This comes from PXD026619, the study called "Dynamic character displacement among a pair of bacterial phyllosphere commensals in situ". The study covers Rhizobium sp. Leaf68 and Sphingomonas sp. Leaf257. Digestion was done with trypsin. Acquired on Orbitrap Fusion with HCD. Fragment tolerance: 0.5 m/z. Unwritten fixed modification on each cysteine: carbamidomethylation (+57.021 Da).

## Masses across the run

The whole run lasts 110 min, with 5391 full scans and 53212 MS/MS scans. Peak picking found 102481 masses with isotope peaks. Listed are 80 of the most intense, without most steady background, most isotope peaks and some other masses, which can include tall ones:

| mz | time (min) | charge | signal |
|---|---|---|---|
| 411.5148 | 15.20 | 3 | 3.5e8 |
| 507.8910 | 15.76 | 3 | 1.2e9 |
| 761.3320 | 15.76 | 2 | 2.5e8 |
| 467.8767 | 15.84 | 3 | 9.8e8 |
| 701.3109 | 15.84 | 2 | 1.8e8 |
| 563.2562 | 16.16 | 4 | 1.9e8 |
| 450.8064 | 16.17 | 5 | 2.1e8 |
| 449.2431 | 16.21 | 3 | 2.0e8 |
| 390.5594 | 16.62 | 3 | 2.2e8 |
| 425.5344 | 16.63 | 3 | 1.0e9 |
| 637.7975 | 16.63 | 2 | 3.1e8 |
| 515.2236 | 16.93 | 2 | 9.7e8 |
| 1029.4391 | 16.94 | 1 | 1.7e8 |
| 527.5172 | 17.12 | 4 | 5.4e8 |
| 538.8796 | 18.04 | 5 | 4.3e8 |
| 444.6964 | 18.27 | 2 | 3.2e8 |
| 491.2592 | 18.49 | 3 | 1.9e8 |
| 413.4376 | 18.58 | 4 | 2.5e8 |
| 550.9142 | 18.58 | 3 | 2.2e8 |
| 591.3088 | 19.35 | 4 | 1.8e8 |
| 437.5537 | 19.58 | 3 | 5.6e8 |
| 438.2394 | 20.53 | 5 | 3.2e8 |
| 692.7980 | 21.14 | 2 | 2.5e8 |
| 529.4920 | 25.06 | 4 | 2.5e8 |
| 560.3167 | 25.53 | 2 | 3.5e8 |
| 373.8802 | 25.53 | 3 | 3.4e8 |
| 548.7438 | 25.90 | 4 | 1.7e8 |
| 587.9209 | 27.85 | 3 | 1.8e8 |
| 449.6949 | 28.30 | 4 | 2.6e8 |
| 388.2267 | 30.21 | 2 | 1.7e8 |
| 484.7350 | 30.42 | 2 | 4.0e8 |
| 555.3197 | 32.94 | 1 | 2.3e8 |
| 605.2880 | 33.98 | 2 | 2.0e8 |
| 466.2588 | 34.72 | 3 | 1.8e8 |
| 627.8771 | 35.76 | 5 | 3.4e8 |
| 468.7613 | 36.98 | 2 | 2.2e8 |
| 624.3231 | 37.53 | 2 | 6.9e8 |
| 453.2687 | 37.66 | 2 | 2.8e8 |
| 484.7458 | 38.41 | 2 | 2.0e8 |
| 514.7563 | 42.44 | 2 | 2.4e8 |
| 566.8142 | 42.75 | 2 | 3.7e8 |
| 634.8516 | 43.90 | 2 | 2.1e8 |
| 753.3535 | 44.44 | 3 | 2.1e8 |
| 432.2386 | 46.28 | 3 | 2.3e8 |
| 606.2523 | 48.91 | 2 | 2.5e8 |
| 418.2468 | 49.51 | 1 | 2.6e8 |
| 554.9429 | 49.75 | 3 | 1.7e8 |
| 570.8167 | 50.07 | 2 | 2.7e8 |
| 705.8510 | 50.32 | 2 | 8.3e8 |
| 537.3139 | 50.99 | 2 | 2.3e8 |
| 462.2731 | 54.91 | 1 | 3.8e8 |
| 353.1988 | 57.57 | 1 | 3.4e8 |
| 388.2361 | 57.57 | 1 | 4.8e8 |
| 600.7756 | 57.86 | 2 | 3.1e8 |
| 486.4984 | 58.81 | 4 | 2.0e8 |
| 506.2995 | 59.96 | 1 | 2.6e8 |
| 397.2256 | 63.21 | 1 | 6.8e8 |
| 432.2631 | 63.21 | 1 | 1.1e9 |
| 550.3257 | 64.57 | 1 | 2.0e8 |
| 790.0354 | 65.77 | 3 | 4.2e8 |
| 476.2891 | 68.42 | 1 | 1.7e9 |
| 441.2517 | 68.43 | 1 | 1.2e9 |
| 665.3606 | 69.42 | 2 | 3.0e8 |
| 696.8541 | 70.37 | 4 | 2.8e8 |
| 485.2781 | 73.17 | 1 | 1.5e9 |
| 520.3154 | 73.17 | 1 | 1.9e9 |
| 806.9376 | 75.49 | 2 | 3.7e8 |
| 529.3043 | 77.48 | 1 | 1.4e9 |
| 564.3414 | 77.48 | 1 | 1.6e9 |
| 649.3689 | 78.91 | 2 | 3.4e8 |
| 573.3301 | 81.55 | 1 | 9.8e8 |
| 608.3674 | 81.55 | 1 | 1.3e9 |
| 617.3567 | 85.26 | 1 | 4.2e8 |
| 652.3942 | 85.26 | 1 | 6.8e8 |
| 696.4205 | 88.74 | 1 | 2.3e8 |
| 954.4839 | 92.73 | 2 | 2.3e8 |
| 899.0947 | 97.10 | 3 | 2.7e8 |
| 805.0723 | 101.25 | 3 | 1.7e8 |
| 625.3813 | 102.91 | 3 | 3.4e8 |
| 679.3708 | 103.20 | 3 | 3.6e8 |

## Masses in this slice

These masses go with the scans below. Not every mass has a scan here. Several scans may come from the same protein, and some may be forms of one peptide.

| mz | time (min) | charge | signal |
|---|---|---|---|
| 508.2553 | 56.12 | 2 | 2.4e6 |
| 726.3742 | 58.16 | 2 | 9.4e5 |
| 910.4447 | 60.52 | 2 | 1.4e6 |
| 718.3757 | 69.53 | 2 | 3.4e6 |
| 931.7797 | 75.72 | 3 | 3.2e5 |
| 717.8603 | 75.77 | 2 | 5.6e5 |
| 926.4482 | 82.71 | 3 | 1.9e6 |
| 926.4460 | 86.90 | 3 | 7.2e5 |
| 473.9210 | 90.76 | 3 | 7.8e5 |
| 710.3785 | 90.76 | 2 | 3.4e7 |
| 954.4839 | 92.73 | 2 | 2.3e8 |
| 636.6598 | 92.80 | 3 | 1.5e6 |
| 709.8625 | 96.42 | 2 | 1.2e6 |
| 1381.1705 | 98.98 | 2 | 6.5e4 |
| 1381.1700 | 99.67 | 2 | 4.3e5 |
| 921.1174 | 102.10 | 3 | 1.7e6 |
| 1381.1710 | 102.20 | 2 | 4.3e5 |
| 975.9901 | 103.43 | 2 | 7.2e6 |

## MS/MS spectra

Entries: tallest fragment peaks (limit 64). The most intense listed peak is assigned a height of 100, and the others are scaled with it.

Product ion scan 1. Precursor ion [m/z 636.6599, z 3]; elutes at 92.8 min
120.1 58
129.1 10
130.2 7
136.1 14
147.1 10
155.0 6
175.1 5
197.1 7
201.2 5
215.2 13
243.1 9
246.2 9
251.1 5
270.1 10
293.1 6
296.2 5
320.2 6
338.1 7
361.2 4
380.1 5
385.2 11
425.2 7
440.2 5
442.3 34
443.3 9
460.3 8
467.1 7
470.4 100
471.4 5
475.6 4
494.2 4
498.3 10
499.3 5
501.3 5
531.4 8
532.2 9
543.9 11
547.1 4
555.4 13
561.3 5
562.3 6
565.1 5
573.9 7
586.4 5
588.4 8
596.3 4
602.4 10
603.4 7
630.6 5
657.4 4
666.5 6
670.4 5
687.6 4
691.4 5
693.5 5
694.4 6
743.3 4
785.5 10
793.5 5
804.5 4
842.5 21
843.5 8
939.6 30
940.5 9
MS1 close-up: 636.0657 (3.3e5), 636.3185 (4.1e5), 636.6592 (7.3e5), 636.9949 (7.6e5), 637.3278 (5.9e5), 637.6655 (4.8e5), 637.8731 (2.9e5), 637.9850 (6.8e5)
Candidates, best first:
  ELLSSYEFPGDDIPVVK: confident
Peak labels:
y1 +K	147.1
y2 +V	246.2
y4 +PV	442.3
y5 +I	555.4
y6 +D	670.4
y7 +D	785.5
y8 +G	842.5
y9 +P	939.6
y9(2+)	470.4
y10(2+) +F	543.9
b2 +EL	243.1
b6	693.5
b10(2+)	562.3
y1-18	129.1
b7-18	804.5
a2	215.2
imm(F)	120.1
imm(Y)	136.1
y8 isotope	843.5
y9 isotope	940.5

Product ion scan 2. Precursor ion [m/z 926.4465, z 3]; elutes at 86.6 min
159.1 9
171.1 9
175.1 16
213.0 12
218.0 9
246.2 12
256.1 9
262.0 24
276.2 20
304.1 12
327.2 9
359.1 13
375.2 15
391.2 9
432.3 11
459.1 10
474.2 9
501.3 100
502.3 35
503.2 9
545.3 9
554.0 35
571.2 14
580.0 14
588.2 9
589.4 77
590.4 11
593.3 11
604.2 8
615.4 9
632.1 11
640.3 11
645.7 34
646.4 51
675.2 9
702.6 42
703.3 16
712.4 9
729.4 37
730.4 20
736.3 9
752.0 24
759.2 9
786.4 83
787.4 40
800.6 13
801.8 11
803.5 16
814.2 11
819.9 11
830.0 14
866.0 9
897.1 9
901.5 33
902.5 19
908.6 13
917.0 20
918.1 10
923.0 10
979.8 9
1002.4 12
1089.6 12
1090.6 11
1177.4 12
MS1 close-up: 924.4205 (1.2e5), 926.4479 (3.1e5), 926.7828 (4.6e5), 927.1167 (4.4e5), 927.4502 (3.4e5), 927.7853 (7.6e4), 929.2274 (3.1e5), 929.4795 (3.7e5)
Candidates, best first:
  NM[Oxidation]ITGAAQMDGAILVVSSTDGPMPQTR: likely
  NMITGAAQM[Oxidation]DGAILVVSSTDGPMPQTR: unlikely
The peaks do not settle the modification site.
Peak labels, assuming the first:
y1 +R	175.1
y2 +T	276.2
y4 +PQ	501.3
y6 +PM	729.4
y7 +G	786.4
y8 +D	901.5
y9 +T	1002.4
y10 +S	1089.6
y10(2+)	545.3
b2 +NM[Oxidation]	262.0
b3 +I	375.2
b6 +TGA	604.2
b8 +AQ	803.5
b11(2+) +MDG	554.0
b12 +A	1177.4
b13(2+) +I	645.7
b14(2+) +L	702.6
b15(2+) +V	752.0
y6-17	712.4
y4 isotope	502.3
y6 isotope	730.4
y7 isotope	787.4
y8 isotope	902.5
y10 isotope	1090.6

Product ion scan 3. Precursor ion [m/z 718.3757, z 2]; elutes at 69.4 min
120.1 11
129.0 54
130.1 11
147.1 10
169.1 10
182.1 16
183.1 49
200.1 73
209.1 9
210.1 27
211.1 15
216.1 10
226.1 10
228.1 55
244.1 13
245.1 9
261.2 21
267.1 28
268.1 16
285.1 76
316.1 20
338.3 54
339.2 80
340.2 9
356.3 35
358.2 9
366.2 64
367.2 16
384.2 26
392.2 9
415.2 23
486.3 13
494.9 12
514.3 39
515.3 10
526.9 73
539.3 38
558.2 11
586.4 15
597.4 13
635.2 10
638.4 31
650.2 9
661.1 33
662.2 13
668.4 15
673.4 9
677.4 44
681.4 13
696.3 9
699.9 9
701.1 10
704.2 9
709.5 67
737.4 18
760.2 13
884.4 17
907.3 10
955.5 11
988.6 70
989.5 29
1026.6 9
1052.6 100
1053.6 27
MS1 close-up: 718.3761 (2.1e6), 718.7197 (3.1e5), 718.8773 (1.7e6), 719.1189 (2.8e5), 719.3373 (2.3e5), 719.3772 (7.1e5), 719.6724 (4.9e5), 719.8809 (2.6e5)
Candidates, best first:
  QVGVPAM[Oxidation]VVFMNK: confident
Peak labels:
y1 +K	147.1
y2 +N	261.2
y3 +M	392.2
y4 +F	539.3
y5 +V	638.4
y6 +V	737.4
y7 +M[Oxidation]	884.4
y8 +A	955.5
y9 +P	1052.6
y9(2+)	526.9
b2 +QV	228.1
b3 +G	285.1
b4 +V	384.2
b2-18	210.1
b3-18	267.1
b4-18	366.2
b7-18	681.4
b10-18	1026.6
a2	200.1
a4	356.3
p-18(2+)	709.5
imm(F)	120.1
y9 isotope	1053.6

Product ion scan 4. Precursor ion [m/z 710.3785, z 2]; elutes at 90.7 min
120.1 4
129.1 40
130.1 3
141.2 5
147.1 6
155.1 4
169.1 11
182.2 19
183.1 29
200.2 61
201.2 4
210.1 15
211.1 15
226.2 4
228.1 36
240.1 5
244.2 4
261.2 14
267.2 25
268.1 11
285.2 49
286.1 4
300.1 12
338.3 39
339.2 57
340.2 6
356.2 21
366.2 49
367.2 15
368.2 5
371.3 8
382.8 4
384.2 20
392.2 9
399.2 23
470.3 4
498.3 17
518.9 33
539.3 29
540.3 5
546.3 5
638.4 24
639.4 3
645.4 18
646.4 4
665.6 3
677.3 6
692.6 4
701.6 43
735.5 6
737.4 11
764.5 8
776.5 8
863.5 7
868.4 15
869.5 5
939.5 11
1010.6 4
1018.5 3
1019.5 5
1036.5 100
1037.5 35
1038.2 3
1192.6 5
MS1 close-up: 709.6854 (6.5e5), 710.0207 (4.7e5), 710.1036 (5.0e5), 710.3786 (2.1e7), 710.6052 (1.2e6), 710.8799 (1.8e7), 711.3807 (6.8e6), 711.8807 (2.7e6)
Compared with scan 3, this peptide measures about 15.99 Da lighter. The peaks in common include that scan's b3, b4, y1, y2, y3, y4, y5 and y6. Shifted by that mass, divided by the ion's charge: scan 3's y7 to 868.4, y8 to 939.5, y9 to 1036.5, y9(2+) to 518.9.
Candidates, best first:
  QVGVPAMVVFMNK: confident
Peak labels:
y1 +K	147.1
y2 +N	261.2
y3 +M	392.2
y4 +F	539.3
y5 +V	638.4
y6 +V	737.4
y7 +M	868.4
y8 +A	939.5
y8(2+)	470.3
y9 +P	1036.5
y9(2+)	518.9
y11 +GV	1192.6
b2 +QV	228.1
b3 +G	285.2
b4 +V	384.2
y1-18	129.1
y2-17	244.2
y9-18	1018.5
y9-17	1019.5
b2-18	210.1
b2-17	211.1
b3-18	267.2
b4-18	366.2
b8-18	764.5
b9-18	863.5
b10-18	1010.6
a2	200.2
a4	356.2
p-18(2+)	701.6
imm(F)	120.1
y4 isotope	540.3
y5 isotope	639.4
y7 isotope	869.5
y9 isotope	1037.5

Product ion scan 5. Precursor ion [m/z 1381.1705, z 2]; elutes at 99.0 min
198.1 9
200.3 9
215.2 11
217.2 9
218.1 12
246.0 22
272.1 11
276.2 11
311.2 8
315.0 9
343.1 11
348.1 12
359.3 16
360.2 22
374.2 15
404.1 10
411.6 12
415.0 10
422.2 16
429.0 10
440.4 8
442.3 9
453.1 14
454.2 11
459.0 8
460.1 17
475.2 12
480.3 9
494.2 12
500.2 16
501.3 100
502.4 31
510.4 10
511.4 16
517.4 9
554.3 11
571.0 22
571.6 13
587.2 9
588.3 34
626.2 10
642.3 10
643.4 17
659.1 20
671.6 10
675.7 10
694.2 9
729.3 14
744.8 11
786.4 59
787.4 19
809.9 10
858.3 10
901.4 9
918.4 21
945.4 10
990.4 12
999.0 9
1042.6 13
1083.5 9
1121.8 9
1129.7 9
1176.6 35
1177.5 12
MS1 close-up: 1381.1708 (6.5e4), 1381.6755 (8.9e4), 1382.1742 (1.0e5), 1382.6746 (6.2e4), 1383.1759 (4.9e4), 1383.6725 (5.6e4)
Candidates, best first:
  NMITGAAQMDGAILVVSSTDGPMPQTR: confident
Peak labels:
y2 +TR	276.2
y3 +Q	404.1
y4 +P	501.3
y6 +PM	729.3
y7 +G	786.4
y11	1176.6
b2 +NM	246.0
b3 +I	359.3
b4 +T	460.1
b6 +GA	588.3
b7 +A	659.1
b9 +QM	918.4
b4-18	442.3
b5-17	500.2
b7-17	642.3
a2	218.1
y8 or b9-17	901.4
y4 isotope	502.4
y11 isotope	1177.5

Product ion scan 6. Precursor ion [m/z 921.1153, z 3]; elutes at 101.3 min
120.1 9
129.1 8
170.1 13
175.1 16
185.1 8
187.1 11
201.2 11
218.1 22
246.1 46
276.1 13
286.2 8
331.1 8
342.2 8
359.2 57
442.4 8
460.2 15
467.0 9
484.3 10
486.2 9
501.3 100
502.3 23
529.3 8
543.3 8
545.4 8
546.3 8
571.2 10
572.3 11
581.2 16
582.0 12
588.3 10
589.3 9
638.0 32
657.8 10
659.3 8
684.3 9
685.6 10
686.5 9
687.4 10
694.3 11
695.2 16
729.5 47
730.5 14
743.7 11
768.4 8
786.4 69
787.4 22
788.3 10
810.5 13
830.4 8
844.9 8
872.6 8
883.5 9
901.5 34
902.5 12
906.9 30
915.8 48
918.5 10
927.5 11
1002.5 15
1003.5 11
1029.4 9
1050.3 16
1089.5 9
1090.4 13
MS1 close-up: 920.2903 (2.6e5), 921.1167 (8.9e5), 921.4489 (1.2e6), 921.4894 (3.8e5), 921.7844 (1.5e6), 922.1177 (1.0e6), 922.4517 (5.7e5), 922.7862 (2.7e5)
The same neutral mass as scan 5, in a different charge state, but 2 min later. Recurring here: that scan's b4, b6, b7, b9, y2, y4, y6 and y7.
Candidates, best first:
  NMITGAAQMDGAILVVSSTDGPMPQTR: confident
Peak labels:
y1 +R	175.1
y2 +T	276.1
y4 +PQ	501.3
y6 +PM	729.5
y7 +G	786.4
y8 +D	901.5
y9 +T	1002.5
y10 +S	1089.5
y10(2+)	545.4
b2 +NM	246.1
b3 +I	359.2
b4 +T	460.2
b6 +GA	588.3
b7 +A	659.3
b9 +QM	918.5
b11 +DG	1090.4
b13(2+) +AI	638.0
b14(2+) +L	694.3
y4-17	484.3
y7-18	768.4
b6-17	571.2
a2	218.1
a3	331.1
y4 isotope	502.3
y6 isotope	730.5
y8 isotope	902.5
y9 isotope	1003.5

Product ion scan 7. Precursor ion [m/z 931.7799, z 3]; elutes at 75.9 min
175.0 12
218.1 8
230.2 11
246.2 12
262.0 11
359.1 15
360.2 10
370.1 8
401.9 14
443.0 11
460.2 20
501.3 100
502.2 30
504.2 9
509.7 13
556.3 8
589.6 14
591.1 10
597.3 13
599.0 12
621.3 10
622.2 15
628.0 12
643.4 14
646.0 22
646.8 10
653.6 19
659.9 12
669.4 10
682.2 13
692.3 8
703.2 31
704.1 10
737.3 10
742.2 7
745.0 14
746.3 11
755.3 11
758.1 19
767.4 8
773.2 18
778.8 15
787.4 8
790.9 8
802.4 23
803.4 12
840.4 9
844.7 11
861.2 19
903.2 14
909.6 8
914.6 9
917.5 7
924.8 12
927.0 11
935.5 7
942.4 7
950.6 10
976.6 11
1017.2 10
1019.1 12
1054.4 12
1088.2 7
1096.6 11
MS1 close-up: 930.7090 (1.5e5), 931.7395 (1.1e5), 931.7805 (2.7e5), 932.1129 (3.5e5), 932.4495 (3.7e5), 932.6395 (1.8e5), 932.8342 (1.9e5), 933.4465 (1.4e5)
Against scan 5, this peptide measures about 31.99 Da heavier. The peaks in common include that scan's b3, b4 and y4.
Candidates, best first:
  NMITGAAQM[Oxidation]DGAILVVSSTDGPM[Oxidation]PQTR: confident
Peak labels:
y1 +R	175.0
y4 +PQT	501.3
y7 +GPM[Oxidation]	802.4
y7(2+)	401.9
y9(2+) +TD	509.7
b3 +NMI	359.1
b4 +T	460.2
b8	787.4
b13(2+)	646.0
a2	218.1
y16(2+) or b17(2+)	844.7
y4 isotope	502.2
y7 isotope	803.4

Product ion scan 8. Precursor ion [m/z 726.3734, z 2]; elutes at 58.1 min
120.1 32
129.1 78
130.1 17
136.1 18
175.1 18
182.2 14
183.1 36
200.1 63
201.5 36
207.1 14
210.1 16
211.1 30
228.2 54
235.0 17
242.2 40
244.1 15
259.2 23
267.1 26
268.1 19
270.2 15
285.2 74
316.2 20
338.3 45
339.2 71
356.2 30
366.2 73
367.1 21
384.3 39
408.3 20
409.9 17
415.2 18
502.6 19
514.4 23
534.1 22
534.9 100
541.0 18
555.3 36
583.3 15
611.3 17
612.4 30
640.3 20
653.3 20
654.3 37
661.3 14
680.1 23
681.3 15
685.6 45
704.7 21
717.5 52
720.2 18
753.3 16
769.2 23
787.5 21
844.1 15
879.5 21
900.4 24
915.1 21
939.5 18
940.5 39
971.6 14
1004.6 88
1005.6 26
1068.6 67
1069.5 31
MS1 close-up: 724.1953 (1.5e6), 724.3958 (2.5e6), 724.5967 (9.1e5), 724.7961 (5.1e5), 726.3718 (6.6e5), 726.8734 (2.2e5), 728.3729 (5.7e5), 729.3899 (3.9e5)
Relative to scan 3, the neutral mass is about 16.00 Da heavier. Shared peaks include that scan's b2, b3 and b4. Moved by the same mass: that scan's y3 to 408.3, y4 to 555.3, y5 to 654.3, y6 to 753.3, y7 to 900.4.
Candidates, best first:
  QVGVPAM[Oxidation]VVFM[Oxidation]NK: confident
Peak labels:
y3 +M[Oxidation]NK	408.3
y4 +F	555.3
y5 +V	654.3
y6 +V	753.3
y7 +M[Oxidation]	900.4
y8 +A	971.6
y9 +P	1068.6
y9(2+)	534.9
b2 +QV	228.2
b3 +G	285.2
b4 +V	384.3
y1-18	129.1
y2-17	244.1
b2-18	210.1
b2-17	211.1
b3-18	267.1
b4-18	366.2
b9-18	879.5
a2	200.1
p-18(2+)	717.5
imm(F)	120.1
y9 isotope	1069.5

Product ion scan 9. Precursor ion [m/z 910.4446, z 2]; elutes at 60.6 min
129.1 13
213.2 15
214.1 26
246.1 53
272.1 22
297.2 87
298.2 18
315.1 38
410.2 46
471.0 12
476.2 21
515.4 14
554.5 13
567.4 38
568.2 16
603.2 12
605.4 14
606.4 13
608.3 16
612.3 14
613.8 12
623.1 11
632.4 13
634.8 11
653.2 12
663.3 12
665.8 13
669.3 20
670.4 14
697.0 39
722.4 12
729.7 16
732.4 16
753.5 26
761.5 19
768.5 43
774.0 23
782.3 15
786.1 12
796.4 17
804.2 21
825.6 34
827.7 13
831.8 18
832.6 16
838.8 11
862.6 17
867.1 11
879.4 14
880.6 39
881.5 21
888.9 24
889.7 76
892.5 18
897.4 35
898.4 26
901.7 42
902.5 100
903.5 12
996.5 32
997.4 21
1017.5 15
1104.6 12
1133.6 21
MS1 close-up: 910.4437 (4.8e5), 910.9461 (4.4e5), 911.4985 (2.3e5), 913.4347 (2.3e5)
Candidates, best first:
  [Carbamyl]-GITISTAHVEYETEAR: probable
Peak labels:
y2 +AR	246.1
y4 +TE	476.2
y5 +E	605.4
y6 +Y	768.5
y7 +E	897.4
y8 +V	996.5
y9 +H	1133.6
y9(2+)	567.4
y12(2+) +STA	697.0
y13(2+) +I	753.5
b2 +[Carbamyl]-GI	214.1
b3 +T	315.1
b5 +IS	515.4
y7-18	879.4
b3-18	297.2
b4-18	410.2
b7-18	669.3
a8	796.4
p-18(2+)	901.7
y8 isotope	997.4

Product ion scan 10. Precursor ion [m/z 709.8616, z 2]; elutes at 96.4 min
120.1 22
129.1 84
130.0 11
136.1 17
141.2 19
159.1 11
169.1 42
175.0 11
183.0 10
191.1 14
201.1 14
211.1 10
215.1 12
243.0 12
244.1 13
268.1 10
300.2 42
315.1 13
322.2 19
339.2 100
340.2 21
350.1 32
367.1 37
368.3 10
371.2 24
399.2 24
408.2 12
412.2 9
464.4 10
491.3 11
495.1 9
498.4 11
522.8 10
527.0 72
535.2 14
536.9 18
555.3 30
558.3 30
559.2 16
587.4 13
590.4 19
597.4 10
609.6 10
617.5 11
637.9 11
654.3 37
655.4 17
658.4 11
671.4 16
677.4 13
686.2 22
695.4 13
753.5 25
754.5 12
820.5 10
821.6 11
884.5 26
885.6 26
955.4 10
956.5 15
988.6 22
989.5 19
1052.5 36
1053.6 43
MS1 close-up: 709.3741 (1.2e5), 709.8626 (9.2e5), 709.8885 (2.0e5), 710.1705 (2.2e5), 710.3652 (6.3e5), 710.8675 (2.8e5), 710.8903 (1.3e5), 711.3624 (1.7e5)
Against scan 3, the neutral mass is about 17.03 Da lighter. Recurring here: that scan's y7, y8, y9 and y9(2+). Moved by the same mass: that scan's b2 to 211.1, b3 to 268.1, b4 to 367.1.
Candidates, best first:
  [Gln->pyro-Glu]-QVGVPAMVVFM[Oxidation]NK: confident
Peak labels:
y3 +M[Oxidation]NK	408.2
y4 +F	555.3
y5 +V	654.3
y6 +V	753.5
y7 +M	884.5
y8 +A	955.4
y9 +P	1052.5
y9(2+)	527.0
b2 +[Gln->pyro-Glu]-QV	211.1
b3 +G	268.1
b4 +V	367.1
b6 +PA	535.2
y1-18	129.1
y2-17	244.1
b4-17	350.1
a2	183.0
a4	339.2
imm(F)	120.1
b4 isotope	368.3
y5 isotope	655.4
y6 isotope	754.5

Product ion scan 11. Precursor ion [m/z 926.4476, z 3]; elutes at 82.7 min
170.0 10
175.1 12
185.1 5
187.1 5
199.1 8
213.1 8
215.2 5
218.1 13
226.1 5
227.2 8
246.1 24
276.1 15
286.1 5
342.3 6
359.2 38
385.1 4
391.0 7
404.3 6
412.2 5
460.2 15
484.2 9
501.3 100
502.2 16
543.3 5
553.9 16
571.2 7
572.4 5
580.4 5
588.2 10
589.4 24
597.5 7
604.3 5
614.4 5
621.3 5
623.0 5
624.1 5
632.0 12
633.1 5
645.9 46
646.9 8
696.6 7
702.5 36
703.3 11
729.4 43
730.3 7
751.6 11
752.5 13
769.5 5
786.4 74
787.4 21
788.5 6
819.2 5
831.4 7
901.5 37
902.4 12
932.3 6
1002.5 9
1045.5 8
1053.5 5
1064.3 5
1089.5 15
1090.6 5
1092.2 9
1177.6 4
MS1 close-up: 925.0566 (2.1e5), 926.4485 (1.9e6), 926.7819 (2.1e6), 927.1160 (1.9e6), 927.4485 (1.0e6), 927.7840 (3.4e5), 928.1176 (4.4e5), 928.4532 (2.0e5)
Relative to scan 7, this peptide measures about 16.00 Da lighter. The peaks in common include that scan's b3, b4, b13(2+), y1 and y4. Shifted by that mass: scan 7's y7 to 786.4.
Candidates, best first:
  NMITGAAQM[Oxidation]DGAILVVSSTDGPMPQTR: confident
Peak labels:
y1 +R	175.1
y2 +T	276.1
y3 +Q	404.3
y4 +P	501.3
y6 +PM	729.4
y7 +G	786.4
y8 +D	901.5
y9 +T	1002.5
y10 +S	1089.5
b2 +NM	246.1
b3 +I	359.2
b4 +T	460.2
b6 +GA	588.2
b11(2+)	553.9
b12 +A	1177.6
b13(2+) +I	645.9
b14(2+) +L	702.5
y4-17	484.2
y5-18	614.4
b6-17	571.2
a2	218.1
y4 isotope	502.2
y6 isotope	730.3
y8 isotope	902.4
y10 isotope	1090.6

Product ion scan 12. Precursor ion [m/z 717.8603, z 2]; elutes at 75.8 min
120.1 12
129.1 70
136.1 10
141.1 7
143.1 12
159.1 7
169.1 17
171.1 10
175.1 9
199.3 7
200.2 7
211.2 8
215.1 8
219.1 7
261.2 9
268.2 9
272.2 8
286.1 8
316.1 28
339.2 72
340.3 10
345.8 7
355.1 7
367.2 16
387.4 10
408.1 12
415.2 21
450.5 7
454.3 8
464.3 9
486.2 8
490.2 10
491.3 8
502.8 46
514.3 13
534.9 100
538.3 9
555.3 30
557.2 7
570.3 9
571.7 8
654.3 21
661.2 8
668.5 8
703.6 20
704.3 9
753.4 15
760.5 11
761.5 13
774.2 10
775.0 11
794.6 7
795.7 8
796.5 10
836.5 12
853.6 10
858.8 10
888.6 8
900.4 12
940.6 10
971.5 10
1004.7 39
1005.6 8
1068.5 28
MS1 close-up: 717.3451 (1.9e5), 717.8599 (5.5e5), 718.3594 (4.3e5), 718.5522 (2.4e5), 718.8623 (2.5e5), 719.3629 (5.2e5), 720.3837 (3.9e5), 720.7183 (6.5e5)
Compared with scan 10, the neutral mass is about 16.00 Da heavier. Recurring here: scan 10's b2, b3, b4, y3, y4, y5 and y6. Moved by the same mass, divided by the ion's charge: scan 10's y7 to 900.4, y8 to 971.5, y9 to 1068.5, y9(2+) to 534.9.
Candidates, best first:
  [Gln->pyro-Glu]-QVGVPAM[Oxidation]VVFM[Oxidation]NK: confident
Peak labels:
y2 +NK	261.2
y3 +M[Oxidation]	408.1
y4 +F	555.3
y5 +V	654.3
y6 +V	753.4
y7 +M[Oxidation]	900.4
y8 +A	971.5
y8(2+)	486.2
y9 +P	1068.5
y9(2+)	534.9
b2 +[Gln->pyro-Glu]-QV	211.2
b3 +G	268.2
b4 +V	367.2
b5 +P	464.3
y1-18	129.1
y4-17	538.3
a4	339.2
imm(F)	120.1

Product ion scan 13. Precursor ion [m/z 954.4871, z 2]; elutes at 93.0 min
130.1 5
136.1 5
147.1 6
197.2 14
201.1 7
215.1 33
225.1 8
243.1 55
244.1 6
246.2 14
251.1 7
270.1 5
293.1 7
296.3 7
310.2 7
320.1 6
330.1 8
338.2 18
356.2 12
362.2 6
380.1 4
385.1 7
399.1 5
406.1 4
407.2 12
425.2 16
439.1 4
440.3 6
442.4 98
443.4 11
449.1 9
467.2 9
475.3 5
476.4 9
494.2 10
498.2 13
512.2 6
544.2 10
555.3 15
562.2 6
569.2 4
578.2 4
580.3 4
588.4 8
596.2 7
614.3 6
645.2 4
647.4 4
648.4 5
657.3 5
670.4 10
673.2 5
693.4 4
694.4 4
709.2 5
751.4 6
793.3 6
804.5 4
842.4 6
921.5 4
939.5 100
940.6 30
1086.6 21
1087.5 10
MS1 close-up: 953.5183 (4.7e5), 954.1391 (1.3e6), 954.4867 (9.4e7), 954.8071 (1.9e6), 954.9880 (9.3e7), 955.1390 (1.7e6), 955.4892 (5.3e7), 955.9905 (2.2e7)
Same neutral mass as scan 1, at another charge and at about the same time. Shared peaks include scan 1's y1, y2, y4, y5, y6, y8, y9 and y10(2+).
Candidates, best first:
  ELLSSYEFPGDDIPVVK: confident
Peak labels:
y1 +K	147.1
y2 +V	246.2
y4 +PV	442.4
y5 +I	555.3
y6 +D	670.4
y8 +GD	842.4
y9 +P	939.5
y10 +F	1086.6
y10(2+)	544.2
b2 +EL	243.1
b3 +L	356.2
b6 +SSY	693.4
y1-17	130.1
y9-18	921.5
b2-18	225.1
b3-18	338.2
b7-18	804.5
a2	215.1
b4-18 or y4-17	425.2
imm(Y)	136.1
y4 isotope	443.4
y9 isotope	940.6
y10 isotope	1087.5

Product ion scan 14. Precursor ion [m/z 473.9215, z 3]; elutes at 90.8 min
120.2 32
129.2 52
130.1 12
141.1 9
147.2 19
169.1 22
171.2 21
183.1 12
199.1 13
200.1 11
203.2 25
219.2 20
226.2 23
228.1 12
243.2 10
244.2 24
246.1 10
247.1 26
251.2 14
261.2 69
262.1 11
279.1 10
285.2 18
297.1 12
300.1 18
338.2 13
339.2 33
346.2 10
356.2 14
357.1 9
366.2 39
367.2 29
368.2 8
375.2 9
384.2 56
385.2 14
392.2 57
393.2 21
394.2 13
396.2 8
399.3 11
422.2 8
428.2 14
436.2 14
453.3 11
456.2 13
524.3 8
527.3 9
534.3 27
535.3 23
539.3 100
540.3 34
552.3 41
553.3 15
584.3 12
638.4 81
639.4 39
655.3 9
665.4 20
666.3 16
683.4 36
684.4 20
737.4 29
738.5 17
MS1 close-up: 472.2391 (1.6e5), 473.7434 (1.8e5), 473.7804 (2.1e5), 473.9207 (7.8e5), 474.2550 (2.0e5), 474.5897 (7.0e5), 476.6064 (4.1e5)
Same neutral mass as scan 4, at another charge and at about the same time. The peaks in common include scan 4's b3, b4, y1, y2, y3, y4, y5 and y6.
Candidates, best first:
  QVGVPAMVVFMNK: confident
Peak labels:
y1 +K	147.2
y2 +N	261.2
y3 +M	392.2
y4 +F	539.3
y5 +V	638.4
y6 +V	737.4
b2 +QV	228.1
b3 +G	285.2
b4 +V	384.2
b6 +PA	552.3
b7 +M	683.4
y1-18	129.2
y2-18	243.2
y2-17	244.2
y3-17	375.2
b4-18	366.2
b6-18	534.3
b7-18	665.4
a5	453.3
imm(F)	120.2
b4 isotope	385.2
y3 isotope	393.2
y4 isotope	540.3
b6 isotope	553.3
y5 isotope	639.4
b7 isotope	684.4
y6 isotope	738.5

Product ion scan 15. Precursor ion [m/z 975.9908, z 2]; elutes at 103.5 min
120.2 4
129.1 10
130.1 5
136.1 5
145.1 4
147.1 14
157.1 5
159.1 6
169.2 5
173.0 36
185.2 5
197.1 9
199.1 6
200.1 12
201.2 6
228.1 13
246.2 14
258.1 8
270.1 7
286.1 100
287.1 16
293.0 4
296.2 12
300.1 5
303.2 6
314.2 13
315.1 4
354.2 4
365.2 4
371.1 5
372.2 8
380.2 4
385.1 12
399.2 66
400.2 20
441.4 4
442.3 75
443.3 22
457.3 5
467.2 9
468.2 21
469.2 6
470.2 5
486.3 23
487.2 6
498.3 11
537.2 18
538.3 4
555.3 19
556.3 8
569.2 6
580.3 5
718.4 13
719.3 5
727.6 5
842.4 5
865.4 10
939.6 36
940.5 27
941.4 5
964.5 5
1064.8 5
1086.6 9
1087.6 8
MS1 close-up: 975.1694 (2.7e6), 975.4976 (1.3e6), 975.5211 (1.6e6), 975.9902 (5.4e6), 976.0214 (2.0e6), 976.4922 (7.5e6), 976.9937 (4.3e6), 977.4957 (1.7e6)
Relative to scan 13, this peptide measures about 43.01 Da heavier. Recurring here: that scan's y1, y2, y4, y8, y9 and y10. Shifted by that mass: scan 13's b2 to 286.1, b3 to 399.2.
Candidates, best first:
  [Carbamyl]-ELLSSYEFPGDDIPVVK: probable
Peak labels:
y1 +K	147.1
y2 +V	246.2
y4 +PV	442.3
y8	842.4
y9 +P	939.6
y10 +F	1086.6
b1 +[Carbamyl]-E	173.0
b2 +L	286.1
b3 +L	399.2
b4 +S	486.3
b7 +SYE	865.4
y1-18	129.1
y2-18	228.1
b4-18	468.2
b6-18	718.4
a1	145.1
a2	258.1
b5-18 or y5	555.3
imm(F)	120.2
imm(Y)	136.1
b3 isotope	400.2
y4 isotope	443.3
b4 isotope	487.2
y9 isotope	940.5

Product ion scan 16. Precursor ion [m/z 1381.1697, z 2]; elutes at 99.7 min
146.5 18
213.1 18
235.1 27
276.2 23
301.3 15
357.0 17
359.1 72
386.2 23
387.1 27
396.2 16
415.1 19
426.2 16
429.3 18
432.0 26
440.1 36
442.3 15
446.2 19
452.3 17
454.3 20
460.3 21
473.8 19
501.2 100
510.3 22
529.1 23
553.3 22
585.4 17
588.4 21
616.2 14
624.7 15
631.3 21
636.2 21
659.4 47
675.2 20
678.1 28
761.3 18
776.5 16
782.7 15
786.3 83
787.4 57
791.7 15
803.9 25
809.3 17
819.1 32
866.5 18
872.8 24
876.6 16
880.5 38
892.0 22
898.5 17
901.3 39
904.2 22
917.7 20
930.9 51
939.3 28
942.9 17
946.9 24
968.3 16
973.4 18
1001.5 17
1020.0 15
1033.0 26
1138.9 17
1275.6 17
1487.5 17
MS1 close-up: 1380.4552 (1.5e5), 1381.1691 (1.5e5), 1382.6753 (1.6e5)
Same neutral mass as scan 6, at another charge, but 2 min earlier. Recurring here: that scan's b3, b4, b6, b7, y2, y4, y7 and y8.
Candidates, best first:
  NMITGAAQMDGAILVVSSTDGPMPQTR: probable
Peak labels:
y2 +TR	276.2
y4 +PQ	501.2
y7 +GPM	786.3
y8 +D	901.3
y12	1275.6
y14 +LV	1487.5
b3 +NMI	359.1
b4 +T	460.3
b6 +GA	588.4
b7 +A	659.4
y3-18	386.2
y3-17	387.1
a7	631.3

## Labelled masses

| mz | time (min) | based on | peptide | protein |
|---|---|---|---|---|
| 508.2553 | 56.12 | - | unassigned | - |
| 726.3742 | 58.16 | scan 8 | QVGVPAM[Oxidation]VVFM[Oxidation]NK | tuf |
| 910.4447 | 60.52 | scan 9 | [Carbamyl]-GITISTAHVEYETEAR | tuf |
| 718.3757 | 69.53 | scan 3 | QVGVPAM[Oxidation]VVFMNK | tuf |
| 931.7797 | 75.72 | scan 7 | NMITGAAQM[Oxidation]DGAILVVSSTDGPM[Oxidation]PQTR | tuf |
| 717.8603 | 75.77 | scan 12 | [Gln->pyro-Glu]-QVGVPAM[Oxidation]VVFM[Oxidation]NK | tuf |
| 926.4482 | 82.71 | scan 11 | NMITGAAQM[Oxidation]DGAILVVSSTDGPMPQTR | tuf |
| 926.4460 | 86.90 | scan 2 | NM[Oxidation]ITGAAQMDGAILVVSSTDGPMPQTR (site uncertain) | tuf |
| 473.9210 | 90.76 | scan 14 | QVGVPAMVVFMNK | tuf |
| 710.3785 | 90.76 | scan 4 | QVGVPAMVVFMNK | tuf |
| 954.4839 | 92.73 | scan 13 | ELLSSYEFPGDDIPVVK | tuf |
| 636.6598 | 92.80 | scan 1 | ELLSSYEFPGDDIPVVK | tuf |
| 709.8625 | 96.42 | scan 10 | [Gln->pyro-Glu]-QVGVPAMVVFM[Oxidation]NK | tuf |
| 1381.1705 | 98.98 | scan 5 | NMITGAAQMDGAILVVSSTDGPMPQTR | tuf |
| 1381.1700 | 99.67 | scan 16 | NMITGAAQMDGAILVVSSTDGPMPQTR | tuf |
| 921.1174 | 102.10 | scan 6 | NMITGAAQMDGAILVVSSTDGPMPQTR | tuf |
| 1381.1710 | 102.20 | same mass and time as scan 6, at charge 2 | NMITGAAQMDGAILVVSSTDGPMPQTR | tuf |
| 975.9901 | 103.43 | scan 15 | [Carbamyl]-ELLSSYEFPGDDIPVVK | tuf |

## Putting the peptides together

- Scans 1, 2, 3, 4, 5, 6, 7, 8, 9, 10, 11, 12, 13, 14, 15 and 16: 4 peptides of Elongation factor Tu (tuf, A0A147J9N6, Sphingomonas sanguinis). These scans cover residues 61-76, 92-118, 126-138 and 157-173 of its 397 residues.